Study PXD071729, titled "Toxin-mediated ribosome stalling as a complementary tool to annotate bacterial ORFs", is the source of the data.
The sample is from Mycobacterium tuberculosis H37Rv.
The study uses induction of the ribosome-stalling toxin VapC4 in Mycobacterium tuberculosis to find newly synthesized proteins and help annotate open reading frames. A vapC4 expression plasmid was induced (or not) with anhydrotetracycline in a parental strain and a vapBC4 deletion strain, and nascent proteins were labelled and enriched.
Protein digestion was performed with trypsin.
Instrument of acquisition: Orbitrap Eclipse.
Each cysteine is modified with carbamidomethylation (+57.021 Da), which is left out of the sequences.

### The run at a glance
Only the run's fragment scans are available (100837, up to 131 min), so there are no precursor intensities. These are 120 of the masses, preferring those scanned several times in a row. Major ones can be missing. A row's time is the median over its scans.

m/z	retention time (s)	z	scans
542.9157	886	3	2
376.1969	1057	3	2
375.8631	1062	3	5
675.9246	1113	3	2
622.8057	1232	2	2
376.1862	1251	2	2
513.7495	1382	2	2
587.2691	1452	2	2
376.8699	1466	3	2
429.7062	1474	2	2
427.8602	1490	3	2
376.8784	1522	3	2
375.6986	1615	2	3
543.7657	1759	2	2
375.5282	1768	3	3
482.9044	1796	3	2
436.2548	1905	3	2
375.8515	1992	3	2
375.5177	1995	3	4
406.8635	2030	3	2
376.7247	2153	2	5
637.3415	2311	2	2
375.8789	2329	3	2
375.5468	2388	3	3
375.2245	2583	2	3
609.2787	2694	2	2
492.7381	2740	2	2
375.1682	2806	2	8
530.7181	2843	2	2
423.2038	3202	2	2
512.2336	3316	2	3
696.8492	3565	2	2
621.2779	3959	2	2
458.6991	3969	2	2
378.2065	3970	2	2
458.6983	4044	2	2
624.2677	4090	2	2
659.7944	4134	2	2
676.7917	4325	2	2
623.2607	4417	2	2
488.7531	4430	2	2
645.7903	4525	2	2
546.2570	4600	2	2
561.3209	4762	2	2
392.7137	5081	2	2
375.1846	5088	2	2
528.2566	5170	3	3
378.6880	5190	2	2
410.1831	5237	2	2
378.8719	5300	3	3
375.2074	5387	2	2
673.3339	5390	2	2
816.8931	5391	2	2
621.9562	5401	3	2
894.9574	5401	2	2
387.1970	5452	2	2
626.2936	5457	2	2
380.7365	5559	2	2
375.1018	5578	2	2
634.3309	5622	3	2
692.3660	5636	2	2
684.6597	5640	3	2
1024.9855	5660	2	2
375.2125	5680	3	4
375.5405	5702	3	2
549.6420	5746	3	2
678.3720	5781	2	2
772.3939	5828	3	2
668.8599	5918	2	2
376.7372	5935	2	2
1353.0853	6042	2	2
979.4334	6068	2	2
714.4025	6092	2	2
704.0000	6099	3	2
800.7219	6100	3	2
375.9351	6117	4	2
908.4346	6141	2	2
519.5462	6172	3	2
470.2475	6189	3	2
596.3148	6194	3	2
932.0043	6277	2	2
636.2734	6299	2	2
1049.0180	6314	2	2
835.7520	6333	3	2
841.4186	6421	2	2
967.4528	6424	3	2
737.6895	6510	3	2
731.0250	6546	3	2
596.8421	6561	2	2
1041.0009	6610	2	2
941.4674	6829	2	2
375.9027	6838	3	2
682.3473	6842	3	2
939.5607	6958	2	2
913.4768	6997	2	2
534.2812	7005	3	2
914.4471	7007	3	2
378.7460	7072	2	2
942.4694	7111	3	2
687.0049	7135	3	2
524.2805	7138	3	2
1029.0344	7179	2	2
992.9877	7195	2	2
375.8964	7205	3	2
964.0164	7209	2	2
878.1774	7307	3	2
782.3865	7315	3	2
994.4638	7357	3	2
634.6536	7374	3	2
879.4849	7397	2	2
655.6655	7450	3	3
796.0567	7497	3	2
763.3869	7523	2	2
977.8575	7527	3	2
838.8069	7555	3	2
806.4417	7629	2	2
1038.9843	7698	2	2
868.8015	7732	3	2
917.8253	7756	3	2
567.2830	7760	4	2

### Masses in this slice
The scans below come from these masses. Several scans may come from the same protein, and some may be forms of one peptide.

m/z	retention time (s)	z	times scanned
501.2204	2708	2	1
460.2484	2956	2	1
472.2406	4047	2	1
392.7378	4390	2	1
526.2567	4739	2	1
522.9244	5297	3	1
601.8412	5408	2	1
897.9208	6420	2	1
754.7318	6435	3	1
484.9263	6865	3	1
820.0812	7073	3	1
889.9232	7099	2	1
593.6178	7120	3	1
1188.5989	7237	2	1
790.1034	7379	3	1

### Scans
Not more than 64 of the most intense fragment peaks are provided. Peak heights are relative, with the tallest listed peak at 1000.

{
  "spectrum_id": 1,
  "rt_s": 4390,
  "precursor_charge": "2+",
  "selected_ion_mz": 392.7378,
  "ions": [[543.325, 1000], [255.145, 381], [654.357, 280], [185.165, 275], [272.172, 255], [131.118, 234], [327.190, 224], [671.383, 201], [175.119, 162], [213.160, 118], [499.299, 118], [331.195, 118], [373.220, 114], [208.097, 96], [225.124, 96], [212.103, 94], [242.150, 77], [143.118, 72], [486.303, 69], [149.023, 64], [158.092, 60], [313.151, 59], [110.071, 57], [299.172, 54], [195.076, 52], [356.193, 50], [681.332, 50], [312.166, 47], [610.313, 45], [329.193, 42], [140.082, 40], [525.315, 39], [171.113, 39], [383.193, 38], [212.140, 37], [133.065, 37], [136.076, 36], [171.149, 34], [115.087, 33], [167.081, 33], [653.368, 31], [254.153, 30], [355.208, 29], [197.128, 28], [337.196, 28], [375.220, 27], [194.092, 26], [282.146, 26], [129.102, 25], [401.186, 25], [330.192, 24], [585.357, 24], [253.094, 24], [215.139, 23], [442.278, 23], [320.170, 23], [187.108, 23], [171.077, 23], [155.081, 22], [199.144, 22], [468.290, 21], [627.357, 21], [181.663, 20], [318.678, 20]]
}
Peak labels: 543.325: y5; 255.145: y2-NH3; 654.357: y6-NH3; 272.172: y2; 327.190: y6-H2O 2+; 671.383: y6; 175.119: y1; 373.220: y3; 225.124: b2-NH3; 242.150: b2; 143.118: int GL-CO; 486.303: y4; 158.092: y1-NH3; 299.172: b3; 356.193: y3-NH3; 525.315: y5-H2O; 171.113: int GL; 653.368: y6-H2O; 355.208: y3-H2O; 197.128: int LT-H2O; 282.146: b3-NH3; 215.139: int LT; 468.290: y4-H2O
Potential peptides:
  LQGLTPR (prob. 99%)

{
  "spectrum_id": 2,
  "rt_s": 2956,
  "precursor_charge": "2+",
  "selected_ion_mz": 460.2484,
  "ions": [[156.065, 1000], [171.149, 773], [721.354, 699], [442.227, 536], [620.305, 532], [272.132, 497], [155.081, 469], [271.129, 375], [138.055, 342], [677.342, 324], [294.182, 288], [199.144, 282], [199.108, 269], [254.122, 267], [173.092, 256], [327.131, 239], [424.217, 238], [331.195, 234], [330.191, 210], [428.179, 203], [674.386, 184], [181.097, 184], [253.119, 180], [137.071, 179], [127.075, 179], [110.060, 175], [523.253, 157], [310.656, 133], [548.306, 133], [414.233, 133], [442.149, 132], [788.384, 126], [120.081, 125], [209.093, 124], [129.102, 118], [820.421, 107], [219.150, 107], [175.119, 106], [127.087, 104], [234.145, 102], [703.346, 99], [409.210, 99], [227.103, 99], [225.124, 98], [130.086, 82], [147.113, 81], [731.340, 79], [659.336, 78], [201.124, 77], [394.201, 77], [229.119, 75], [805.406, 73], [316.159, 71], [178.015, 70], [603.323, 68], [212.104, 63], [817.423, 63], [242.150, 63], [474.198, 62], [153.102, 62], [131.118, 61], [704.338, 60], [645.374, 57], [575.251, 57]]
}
Peak labels: 171.149: a2; 721.354: y6; 620.305: y5; 294.182: y2; 199.144: b2; 327.131: int PND; 428.179: int TPND; 523.253: y4; 310.656: y5 2+; 120.081: immonium F; 129.102: y1-H2O; 820.421: y7; 703.346: y6-H2O; 409.210: y3; 130.086: y1-NH3; 147.113: y1; 474.198: int PNDF
Potential peptides:
  VVTPNDFK (prob. 99%)

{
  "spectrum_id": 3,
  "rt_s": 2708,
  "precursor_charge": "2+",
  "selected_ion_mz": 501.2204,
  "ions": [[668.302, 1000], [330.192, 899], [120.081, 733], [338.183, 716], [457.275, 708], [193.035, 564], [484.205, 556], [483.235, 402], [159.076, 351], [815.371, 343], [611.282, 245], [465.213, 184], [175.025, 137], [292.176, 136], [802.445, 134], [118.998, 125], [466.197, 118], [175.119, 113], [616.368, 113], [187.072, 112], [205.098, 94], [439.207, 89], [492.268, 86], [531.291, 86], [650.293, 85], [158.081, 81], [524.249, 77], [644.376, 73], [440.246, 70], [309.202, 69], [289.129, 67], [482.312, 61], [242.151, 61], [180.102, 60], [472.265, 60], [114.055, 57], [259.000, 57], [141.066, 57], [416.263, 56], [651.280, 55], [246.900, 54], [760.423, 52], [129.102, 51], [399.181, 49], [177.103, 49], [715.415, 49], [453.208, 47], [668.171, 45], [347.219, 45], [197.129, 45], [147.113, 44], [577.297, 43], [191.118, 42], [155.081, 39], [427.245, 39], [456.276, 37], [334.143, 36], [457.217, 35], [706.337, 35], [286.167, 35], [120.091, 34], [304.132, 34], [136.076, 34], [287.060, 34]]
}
Peak labels: 668.302: y6; 120.081: immonium F; 338.183: y2; 159.076: a2; 815.371: y7; 611.282: y5; 175.119: y1; 187.072: b2; 650.293: y6-H2O; 524.249: y4; 651.280: y6-NH3; 399.181: y7-H2O 2+; 453.208: y3; 334.143: b3; 136.076: immonium Y
Potential peptides:
  DAFGSADYR (prob. 99%)
Likely also present: QASALDIQR (2+), giving 416.263: y3; 531.291: y4; 644.376: y5; 715.415: y6; 802.445: y7

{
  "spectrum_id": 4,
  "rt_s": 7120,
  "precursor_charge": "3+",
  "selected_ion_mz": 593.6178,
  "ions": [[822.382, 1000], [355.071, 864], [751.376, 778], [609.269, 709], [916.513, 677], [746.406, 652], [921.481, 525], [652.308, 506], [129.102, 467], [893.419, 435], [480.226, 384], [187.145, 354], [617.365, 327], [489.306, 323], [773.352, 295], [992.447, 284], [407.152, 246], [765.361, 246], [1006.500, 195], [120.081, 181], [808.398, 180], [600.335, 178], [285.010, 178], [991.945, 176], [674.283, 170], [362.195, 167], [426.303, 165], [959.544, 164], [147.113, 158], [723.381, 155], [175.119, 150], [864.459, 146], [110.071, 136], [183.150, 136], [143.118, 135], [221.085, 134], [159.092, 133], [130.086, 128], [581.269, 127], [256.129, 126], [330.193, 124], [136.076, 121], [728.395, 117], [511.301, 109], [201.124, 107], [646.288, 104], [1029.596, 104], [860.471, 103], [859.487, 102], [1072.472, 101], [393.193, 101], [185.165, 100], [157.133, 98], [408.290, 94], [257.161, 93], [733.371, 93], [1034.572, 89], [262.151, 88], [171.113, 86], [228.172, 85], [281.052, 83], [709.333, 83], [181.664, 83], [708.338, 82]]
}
Peak labels: 822.382: y8; 609.269: y5; 893.419: y9; 480.226: y4; 773.352: b7; 765.361: y7; 1006.500: y10; 674.283: b6; 175.119: y1; 159.092: immonium W; 646.288: a6; 393.193: y3; 262.151: y2; 708.338: y6
Potential peptides:
  SGWDDLVLAGGVESMSR (prob. 99%)
Likely also present: GSIAHDAVIGLEQGSVVK (3+), giving 147.113: y1; 489.306: y5; 581.269: b6; 617.365: y6; 652.308: b7; 746.406: y7; 751.376: b8; 859.487: y8; 864.459: b9; 916.513: y9; 921.481: b10; 1029.596: y10; 1034.572: b11

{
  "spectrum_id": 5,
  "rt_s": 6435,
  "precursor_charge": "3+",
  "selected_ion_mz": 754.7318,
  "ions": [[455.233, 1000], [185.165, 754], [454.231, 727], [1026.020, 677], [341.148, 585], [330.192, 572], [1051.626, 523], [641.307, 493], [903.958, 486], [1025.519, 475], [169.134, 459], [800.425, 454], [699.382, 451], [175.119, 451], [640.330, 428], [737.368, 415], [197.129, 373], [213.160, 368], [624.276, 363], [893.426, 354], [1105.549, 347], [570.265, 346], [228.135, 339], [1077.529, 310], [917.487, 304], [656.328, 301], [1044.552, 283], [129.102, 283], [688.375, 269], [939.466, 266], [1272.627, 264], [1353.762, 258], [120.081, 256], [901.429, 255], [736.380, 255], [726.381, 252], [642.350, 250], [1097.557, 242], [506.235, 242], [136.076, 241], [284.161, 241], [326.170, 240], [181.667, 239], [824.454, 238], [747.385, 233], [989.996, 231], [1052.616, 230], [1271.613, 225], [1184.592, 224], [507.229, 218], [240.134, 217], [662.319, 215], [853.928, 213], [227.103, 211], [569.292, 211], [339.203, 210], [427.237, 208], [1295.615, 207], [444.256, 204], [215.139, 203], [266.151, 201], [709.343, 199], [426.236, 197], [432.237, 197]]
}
Peak labels: 185.165: a2; 1026.020: y21 2+ 13C; 903.958: y18 2+; 1025.519: y21 2+; 800.425: y8; 699.382: y7; 175.119: y1; 737.368: y14-NH3 2+; 213.160: b2; 1105.549: b12; 1044.552: y10; 939.466: y19 2+; 1353.762: y13; 642.350: y6; 989.996: y20 2+; 444.256: y4
Potential peptides:
  IVATATSGADPVIMLTGPTPATR, carrying a sodium ion in place of a proton (+21.982 Da) at an undetermined site (prob. 90%)

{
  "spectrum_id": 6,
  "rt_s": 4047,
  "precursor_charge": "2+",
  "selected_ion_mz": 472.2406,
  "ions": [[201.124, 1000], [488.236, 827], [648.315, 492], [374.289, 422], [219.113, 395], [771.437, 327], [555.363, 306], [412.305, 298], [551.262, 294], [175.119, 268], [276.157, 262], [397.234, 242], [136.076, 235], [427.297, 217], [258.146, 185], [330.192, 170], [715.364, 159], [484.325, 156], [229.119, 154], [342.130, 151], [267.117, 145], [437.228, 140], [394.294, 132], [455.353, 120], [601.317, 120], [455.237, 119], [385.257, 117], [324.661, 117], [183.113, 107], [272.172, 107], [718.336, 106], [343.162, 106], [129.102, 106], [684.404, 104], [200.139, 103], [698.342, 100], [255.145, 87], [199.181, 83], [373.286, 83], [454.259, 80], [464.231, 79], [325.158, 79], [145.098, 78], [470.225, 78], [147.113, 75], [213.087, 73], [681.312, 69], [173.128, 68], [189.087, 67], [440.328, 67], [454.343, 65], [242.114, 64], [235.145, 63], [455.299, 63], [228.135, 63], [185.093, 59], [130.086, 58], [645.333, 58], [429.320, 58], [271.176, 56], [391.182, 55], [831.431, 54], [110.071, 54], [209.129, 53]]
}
Peak labels: 201.124: a2; 488.236: y4; 276.157: y2; 258.146: y2-H2O; 715.364: y6; 229.119: b2; 342.130: int PDE; 601.317: y5; 343.162: b3; 129.102: y1-H2O; 698.342: y6-NH3; 470.225: y4-H2O; 147.113: y1; 130.086: y1-NH3; 391.182: y3
Potential peptides:
  DLNIPDEK (prob. 99%)
Likely also present: ATSEAVLPR (2+), giving 175.119: y1; 272.172: y2; 385.257: y3; 484.325: y4; 555.363: y5; 684.404: y6; 771.437: y7

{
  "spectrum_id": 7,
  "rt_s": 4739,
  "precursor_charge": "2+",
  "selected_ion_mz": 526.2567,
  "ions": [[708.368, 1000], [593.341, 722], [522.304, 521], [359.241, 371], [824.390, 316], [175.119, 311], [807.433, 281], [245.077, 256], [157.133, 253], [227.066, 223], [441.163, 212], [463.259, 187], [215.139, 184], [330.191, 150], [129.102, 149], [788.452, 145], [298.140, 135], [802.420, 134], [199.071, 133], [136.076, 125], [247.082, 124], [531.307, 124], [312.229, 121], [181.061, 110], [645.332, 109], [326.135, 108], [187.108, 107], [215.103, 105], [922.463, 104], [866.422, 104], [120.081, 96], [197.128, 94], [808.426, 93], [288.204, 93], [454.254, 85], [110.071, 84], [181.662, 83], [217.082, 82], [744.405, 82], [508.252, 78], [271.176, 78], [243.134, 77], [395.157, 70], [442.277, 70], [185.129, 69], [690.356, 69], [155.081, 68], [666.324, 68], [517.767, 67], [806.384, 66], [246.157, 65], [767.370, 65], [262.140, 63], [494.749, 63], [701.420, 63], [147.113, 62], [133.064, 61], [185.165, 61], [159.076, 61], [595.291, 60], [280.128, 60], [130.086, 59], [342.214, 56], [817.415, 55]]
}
Peak labels: 708.368: y6; 593.341: y5; 522.304: y4; 359.241: y3; 175.119: y1; 807.433: y7; 245.077: b2; 157.133: int AL-CO; 227.066: b2-H2O; 441.163: b4-H2O; 136.076: immonium Y; 326.135: b3-H2O; 187.108: int DV-CO; 215.103: int DV; 922.463: y8; 288.204: y2; 217.082: a2; 271.176: y2-NH3; 185.129: int AL; 690.356: y6-H2O; 342.214: y3-NH3
Potential peptides:
  EDVDAYALR (prob. 99%)

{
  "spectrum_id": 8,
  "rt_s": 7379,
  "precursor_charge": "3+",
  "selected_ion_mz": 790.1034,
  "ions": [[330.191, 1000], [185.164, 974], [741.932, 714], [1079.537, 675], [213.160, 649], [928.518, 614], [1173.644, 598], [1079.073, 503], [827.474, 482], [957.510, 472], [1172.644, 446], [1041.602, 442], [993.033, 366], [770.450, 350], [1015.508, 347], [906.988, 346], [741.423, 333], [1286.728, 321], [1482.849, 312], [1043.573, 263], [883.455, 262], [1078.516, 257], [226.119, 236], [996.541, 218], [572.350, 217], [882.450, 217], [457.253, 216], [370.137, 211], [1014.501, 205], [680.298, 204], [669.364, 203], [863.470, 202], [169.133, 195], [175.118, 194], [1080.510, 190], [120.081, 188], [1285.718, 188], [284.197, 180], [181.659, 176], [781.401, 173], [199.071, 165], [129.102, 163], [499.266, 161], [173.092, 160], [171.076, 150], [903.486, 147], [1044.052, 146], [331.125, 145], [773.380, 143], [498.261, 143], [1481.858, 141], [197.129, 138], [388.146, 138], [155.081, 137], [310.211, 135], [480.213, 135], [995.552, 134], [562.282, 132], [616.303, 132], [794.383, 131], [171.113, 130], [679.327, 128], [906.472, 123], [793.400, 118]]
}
Peak labels: 185.164: a2; 213.160: b2; 928.518: y9; 1173.644: y11 13C; 827.474: y8; 1172.644: y11; 1041.602: y10; 770.450: y7; 741.423: y14 2+; 572.350: y5; 1285.718: y12; 284.197: b3; 129.102: y1-H2O; 331.125: int SGAD; 1481.858: y14; 310.211: int PVI
Potential peptides:
  IVATATSGADPVIMLTGPTPATRK (prob. 90%)

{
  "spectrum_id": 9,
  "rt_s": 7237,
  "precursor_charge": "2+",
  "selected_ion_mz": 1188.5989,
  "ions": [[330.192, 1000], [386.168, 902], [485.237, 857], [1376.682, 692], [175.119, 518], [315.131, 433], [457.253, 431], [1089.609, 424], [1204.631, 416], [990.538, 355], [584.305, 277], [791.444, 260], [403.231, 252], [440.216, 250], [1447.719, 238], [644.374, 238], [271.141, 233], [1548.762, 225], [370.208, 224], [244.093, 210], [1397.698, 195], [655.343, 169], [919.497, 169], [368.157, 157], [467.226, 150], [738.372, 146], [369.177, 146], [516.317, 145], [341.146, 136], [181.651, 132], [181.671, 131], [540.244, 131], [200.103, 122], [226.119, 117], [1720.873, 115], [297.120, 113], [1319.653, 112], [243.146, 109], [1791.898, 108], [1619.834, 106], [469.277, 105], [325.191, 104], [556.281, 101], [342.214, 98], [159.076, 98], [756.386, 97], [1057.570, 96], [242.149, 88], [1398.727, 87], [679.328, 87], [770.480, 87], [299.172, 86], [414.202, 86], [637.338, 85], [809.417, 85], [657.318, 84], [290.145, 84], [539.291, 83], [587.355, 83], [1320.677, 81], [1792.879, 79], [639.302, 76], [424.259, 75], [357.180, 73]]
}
Peak labels: 386.168: b5; 485.237: b6; 1376.682: y13; 175.119: y1; 315.131: b4; 1089.609: y10; 1204.631: y11; 990.538: y9; 584.305: b7; 791.444: y7; 403.231: y3; 1447.719: y14; 644.374: y6; 271.141: int AGAA; 1548.762: y15; 244.093: b3; 655.343: b8; 919.497: y8; 368.157: b5-H2O; 467.226: b6-H2O; 738.372: b9-H2O; 516.317: y4; 200.103: int AQ; 1720.873: y17; 297.120: b4-H2O; 1319.653: y12; 1791.898: y18; 159.076: a2; 756.386: b9; 242.149: int AAV; 299.172: int VAQ; 414.202: int DVAQ; 637.338: b8-H2O; 809.417: b10-H2O; 290.145: y2; 587.355: y5
Potential peptides:
  DAGAAVVATATAGDDVAQFGAILDR as its M+1 isotope (prob. 99%)

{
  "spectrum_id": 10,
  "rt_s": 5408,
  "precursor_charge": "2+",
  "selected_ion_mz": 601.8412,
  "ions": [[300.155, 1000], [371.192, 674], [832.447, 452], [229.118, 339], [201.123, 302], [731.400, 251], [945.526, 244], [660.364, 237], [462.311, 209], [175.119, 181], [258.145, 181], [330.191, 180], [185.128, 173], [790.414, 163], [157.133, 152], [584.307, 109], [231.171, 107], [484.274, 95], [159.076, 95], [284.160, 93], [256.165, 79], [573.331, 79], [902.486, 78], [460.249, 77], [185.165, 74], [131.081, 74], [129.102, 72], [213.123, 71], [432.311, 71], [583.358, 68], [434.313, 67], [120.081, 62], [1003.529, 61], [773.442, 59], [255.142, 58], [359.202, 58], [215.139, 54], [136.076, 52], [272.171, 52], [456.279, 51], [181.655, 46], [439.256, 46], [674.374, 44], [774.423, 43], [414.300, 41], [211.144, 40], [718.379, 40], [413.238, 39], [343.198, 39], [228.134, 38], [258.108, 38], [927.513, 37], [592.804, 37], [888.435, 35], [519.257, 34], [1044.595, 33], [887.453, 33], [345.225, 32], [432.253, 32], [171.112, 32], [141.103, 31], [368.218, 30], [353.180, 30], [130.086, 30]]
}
Peak labels: 832.447: y8; 731.400: y7; 945.526: y9; 660.364: y6; 175.119: y1; 258.145: b3; 159.076: b2; 573.331: y5; 460.249: y4; 131.081: a2; 255.142: y2-NH3; 359.202: y3; 272.171: y2; 927.513: y9-H2O; 1044.595: y10
Potential peptides:
  SAVLTASLTSPR (prob. 99%)

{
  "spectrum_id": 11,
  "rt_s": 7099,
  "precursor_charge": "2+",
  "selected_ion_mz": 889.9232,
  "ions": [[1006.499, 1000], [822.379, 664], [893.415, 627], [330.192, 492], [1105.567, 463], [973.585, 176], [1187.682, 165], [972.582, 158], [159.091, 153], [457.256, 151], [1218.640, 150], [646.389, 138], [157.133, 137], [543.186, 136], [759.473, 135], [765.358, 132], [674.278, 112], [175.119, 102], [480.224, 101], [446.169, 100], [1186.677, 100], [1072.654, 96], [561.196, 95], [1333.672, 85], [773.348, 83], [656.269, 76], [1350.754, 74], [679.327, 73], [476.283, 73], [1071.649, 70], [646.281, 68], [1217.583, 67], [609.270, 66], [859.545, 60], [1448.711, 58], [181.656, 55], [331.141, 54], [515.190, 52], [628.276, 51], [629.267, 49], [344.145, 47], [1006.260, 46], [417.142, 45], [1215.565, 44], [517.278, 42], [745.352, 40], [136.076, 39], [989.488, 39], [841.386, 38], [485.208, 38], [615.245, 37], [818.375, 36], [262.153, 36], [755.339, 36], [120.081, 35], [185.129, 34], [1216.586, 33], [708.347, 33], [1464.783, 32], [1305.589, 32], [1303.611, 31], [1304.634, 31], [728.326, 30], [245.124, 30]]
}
Same neutral mass as scan 4, in a different charge state and at about the same time. Recurring here: that scan's y1, y2, y4, y5, y7, y8, y9 and y10.
Peak labels: 1006.499: y10; 822.379: y8; 893.415: y9; 1105.567: y11; 159.091: immonium W; 157.133: int LA-CO; 543.186: b5-H2O; 765.358: y7; 674.278: b6; 175.119: y1; 480.224: y4; 446.169: b4; 561.196: b5; 1333.672: y13; 773.348: b7; 656.269: b6-H2O; 646.281: a6; 609.270: y5; 1448.711: y14; 331.141: b3; 344.145: int DDL; 417.142: int WDD; 745.352: a7; 262.153: y2; 755.339: b7-H2O; 185.129: int LA; 245.124: y2-NH3
Potential peptides:
  SGWDDLVLAGGVESMSR (prob. 99%)

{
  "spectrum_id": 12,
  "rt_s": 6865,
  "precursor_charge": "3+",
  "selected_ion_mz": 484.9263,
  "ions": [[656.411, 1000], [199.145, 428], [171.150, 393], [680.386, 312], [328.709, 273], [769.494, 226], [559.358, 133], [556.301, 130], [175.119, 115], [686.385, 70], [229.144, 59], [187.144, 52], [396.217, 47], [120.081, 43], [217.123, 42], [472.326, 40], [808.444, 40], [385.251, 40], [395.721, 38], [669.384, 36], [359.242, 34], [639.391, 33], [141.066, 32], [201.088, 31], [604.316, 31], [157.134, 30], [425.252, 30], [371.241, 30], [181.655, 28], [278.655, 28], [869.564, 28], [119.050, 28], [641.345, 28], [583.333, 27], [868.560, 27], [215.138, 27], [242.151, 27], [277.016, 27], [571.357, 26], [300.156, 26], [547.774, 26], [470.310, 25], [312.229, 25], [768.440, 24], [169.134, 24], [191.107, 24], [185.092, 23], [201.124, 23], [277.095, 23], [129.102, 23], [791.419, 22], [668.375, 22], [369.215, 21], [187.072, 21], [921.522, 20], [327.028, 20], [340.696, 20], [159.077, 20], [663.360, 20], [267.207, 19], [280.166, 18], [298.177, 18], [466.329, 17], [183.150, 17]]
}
Peak labels: 680.386: y6; 175.119: y1; 808.444: y7; 395.721: y7-H2O 2+; 583.333: y5; 791.419: y7-NH3; 187.072: b2; 921.522: y8; 340.696: y6 2+; 159.077: a2; 663.360: y6-NH3
Potential peptides:
  ADMLTLQPVTAHR (prob. 99%)
Likely also present: VVIPSLALR (2+), giving 199.145: b2; 312.229: b3; 359.242: y3; 472.326: y4; 559.358: y5; 656.411: y6; 769.494: y7; 868.560: y8

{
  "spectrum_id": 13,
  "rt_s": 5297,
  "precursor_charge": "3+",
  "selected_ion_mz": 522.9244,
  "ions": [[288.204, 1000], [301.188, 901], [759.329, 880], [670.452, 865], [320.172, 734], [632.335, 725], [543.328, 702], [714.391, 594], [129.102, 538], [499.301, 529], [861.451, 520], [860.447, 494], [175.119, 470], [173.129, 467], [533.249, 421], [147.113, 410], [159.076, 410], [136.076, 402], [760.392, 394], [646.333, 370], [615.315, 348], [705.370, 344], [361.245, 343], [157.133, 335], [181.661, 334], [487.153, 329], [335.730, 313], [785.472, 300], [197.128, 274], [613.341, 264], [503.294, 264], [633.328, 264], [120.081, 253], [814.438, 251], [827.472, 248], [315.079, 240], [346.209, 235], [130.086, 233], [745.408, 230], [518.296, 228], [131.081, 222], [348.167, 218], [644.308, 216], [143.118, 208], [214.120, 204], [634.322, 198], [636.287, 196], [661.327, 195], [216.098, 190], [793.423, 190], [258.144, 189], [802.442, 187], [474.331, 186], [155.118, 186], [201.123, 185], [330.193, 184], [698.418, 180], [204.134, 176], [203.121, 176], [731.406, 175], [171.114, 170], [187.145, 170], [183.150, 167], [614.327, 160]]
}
Peak labels: 632.335: y6; 714.391: y7-NH3; 129.102: y1-H2O; 147.113: y1; 615.315: y6-NH3; 120.081: immonium F; 346.209: y3; 130.086: y1-NH3; 518.296: y5; 636.287: b6; 258.144: y2-NH3; 802.442: y8; 731.406: y7; 614.327: y6-H2O
Potential peptides:
  FCASGLEAVNTAAQK (prob. 99%)

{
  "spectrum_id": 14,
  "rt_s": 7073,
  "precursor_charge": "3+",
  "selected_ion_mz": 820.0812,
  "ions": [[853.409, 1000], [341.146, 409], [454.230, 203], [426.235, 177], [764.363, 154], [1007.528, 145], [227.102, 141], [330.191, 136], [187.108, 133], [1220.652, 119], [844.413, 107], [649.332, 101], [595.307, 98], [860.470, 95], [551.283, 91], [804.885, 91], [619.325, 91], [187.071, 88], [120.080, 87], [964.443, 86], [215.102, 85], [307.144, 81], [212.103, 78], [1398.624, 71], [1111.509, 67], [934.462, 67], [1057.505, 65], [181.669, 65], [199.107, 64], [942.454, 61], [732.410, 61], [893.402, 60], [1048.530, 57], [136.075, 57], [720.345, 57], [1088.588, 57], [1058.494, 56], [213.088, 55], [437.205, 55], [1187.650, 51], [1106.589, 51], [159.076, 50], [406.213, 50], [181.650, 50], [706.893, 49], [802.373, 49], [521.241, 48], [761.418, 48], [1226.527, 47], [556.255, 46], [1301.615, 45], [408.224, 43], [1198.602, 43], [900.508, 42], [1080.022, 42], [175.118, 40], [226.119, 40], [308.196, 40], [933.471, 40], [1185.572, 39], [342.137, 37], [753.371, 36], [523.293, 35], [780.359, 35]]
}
Peak labels: 1007.528: y8; 187.108: a2; 1220.652: y10; 860.470: y7; 619.325: y5; 120.080: immonium F; 215.102: b2; 732.410: y6; 1048.530: y19-NH3 2+; 1088.588: y9-H2O; 1106.589: y9; 753.371: b7
Potential peptides:
  DVMPNPVANNSVNVFQIEEITK (prob. 90%)
Likely also present: DAIPENLPPLTADFAEDKDVCK (3+), giving 187.071: b2; 307.144: y2; 406.213: y3; 521.241: y4; 649.332: y5; 764.363: y6; 893.402: y7; 964.443: y8; 1111.509: y9; 1226.527: y10

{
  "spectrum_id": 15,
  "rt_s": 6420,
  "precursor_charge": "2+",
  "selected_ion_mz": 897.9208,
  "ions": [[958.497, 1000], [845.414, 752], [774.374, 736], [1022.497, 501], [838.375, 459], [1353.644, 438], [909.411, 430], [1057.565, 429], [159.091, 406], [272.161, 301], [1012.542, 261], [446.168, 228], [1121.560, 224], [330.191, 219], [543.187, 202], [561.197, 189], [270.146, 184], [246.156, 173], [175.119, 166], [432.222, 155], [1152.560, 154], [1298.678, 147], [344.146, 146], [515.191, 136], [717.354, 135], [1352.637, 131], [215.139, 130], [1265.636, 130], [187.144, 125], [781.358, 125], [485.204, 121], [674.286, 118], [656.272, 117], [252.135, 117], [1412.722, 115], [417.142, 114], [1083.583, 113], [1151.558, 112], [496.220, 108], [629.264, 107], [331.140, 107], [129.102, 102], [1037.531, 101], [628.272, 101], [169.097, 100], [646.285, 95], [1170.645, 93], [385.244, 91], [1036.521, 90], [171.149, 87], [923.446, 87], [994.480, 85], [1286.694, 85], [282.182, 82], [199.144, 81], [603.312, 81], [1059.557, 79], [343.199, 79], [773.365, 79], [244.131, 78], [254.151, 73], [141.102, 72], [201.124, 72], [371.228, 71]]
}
Compared with scan 11, this peptide measures about 16.00 Da heavier. Shared peaks include scan 11's b3, b4, b5, b6 and y1. Shifted by that mass: scan 11's y4 to 496.220, y7 to 781.358, y8 to 838.375, y9 to 909.411, y10 to 1022.497.
Peak labels: 958.497: y10-CH4SO; 845.414: y9-CH4SO; 774.374: y8-CH4SO; 1022.497: y10; 838.375: y8; 909.411: y9; 1057.565: y11-CH4SO; 159.091: immonium W; 446.168: b4; 1121.560: y11; 543.187: b5-H2O; 561.197: b5; 175.119: y1; 432.222: y4-CH4SO; 344.146: int DDL; 717.354: y7-CH4SO; 781.358: y7; 674.286: b6; 656.272: b6-H2O; 417.142: int WDD; 496.220: y4; 331.140: b3; 646.285: a6; 1170.645: y12-CH4SO
Potential peptides:
  SGWDDLVLAGGVESM[Oxidation]SR (prob. 99%)
Likely also present: TLGLIGSAAPAAVAAAGDAAK (2+), giving 215.139: b2; 272.161: b3; 385.244: b4; 603.312: y7; 1012.542: y12; 1083.583: y13; 1298.678: y16

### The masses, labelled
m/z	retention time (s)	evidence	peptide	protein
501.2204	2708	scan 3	DAFGSADYR	moaE2
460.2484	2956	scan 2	VVTPNDFK	ctaC
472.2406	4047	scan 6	DLNIPDEK	fadA
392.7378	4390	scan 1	LQGLTPR	fadA
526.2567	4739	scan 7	EDVDAYALR	fadA
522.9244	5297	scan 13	FCASGLEAVNTAAQK	fadA
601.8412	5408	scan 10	SAVLTASLTSPR	moaE2
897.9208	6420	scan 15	SGWDDLVLAGGVESM[Oxidation]SR	fadA
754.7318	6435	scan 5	IVATATSGADPVIMLTGPTPATR and a sodium ion in place of a proton (+21.982 Da), position not fixed by the fragments	fadA
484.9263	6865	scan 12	ADMLTLQPVTAHR	moaE2
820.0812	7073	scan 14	DVMPNPVANNSVNVFQIEEITK	ctaC
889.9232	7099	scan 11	SGWDDLVLAGGVESMSR	fadA
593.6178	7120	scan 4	SGWDDLVLAGGVESMSR	fadA
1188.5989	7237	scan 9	DAGAAVVATATAGDDVAQFGAILDR as its M+1 isotope	moaE2
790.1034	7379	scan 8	IVATATSGADPVIMLTGPTPATRK	fadA

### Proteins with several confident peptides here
- Scans 1, 4, 5, 6, 7, 8, 11, 13 and 15: 7 peptides of Putative acyltransferase Rv0859 (fadA, O53871). These scans cover residues 91-105, 108-124, 165-173, 277-283, 286-309 and 340-347 of its 403 residues.
- Scans 2 and 14: 2 peptides of Cytochrome c oxidase subunit 2 (ctaC, P9WP69). These scans cover residues 266-287 and 312-319 of its 363 residues.
- Scans 3, 9, 10 and 12: 4 peptides of Molybdopterin molybdenumtransferase 2 (moaE2, P9WJQ5). These scans cover residues 83-95, 213-237, 261-269 and 335-346 of its 405 residues.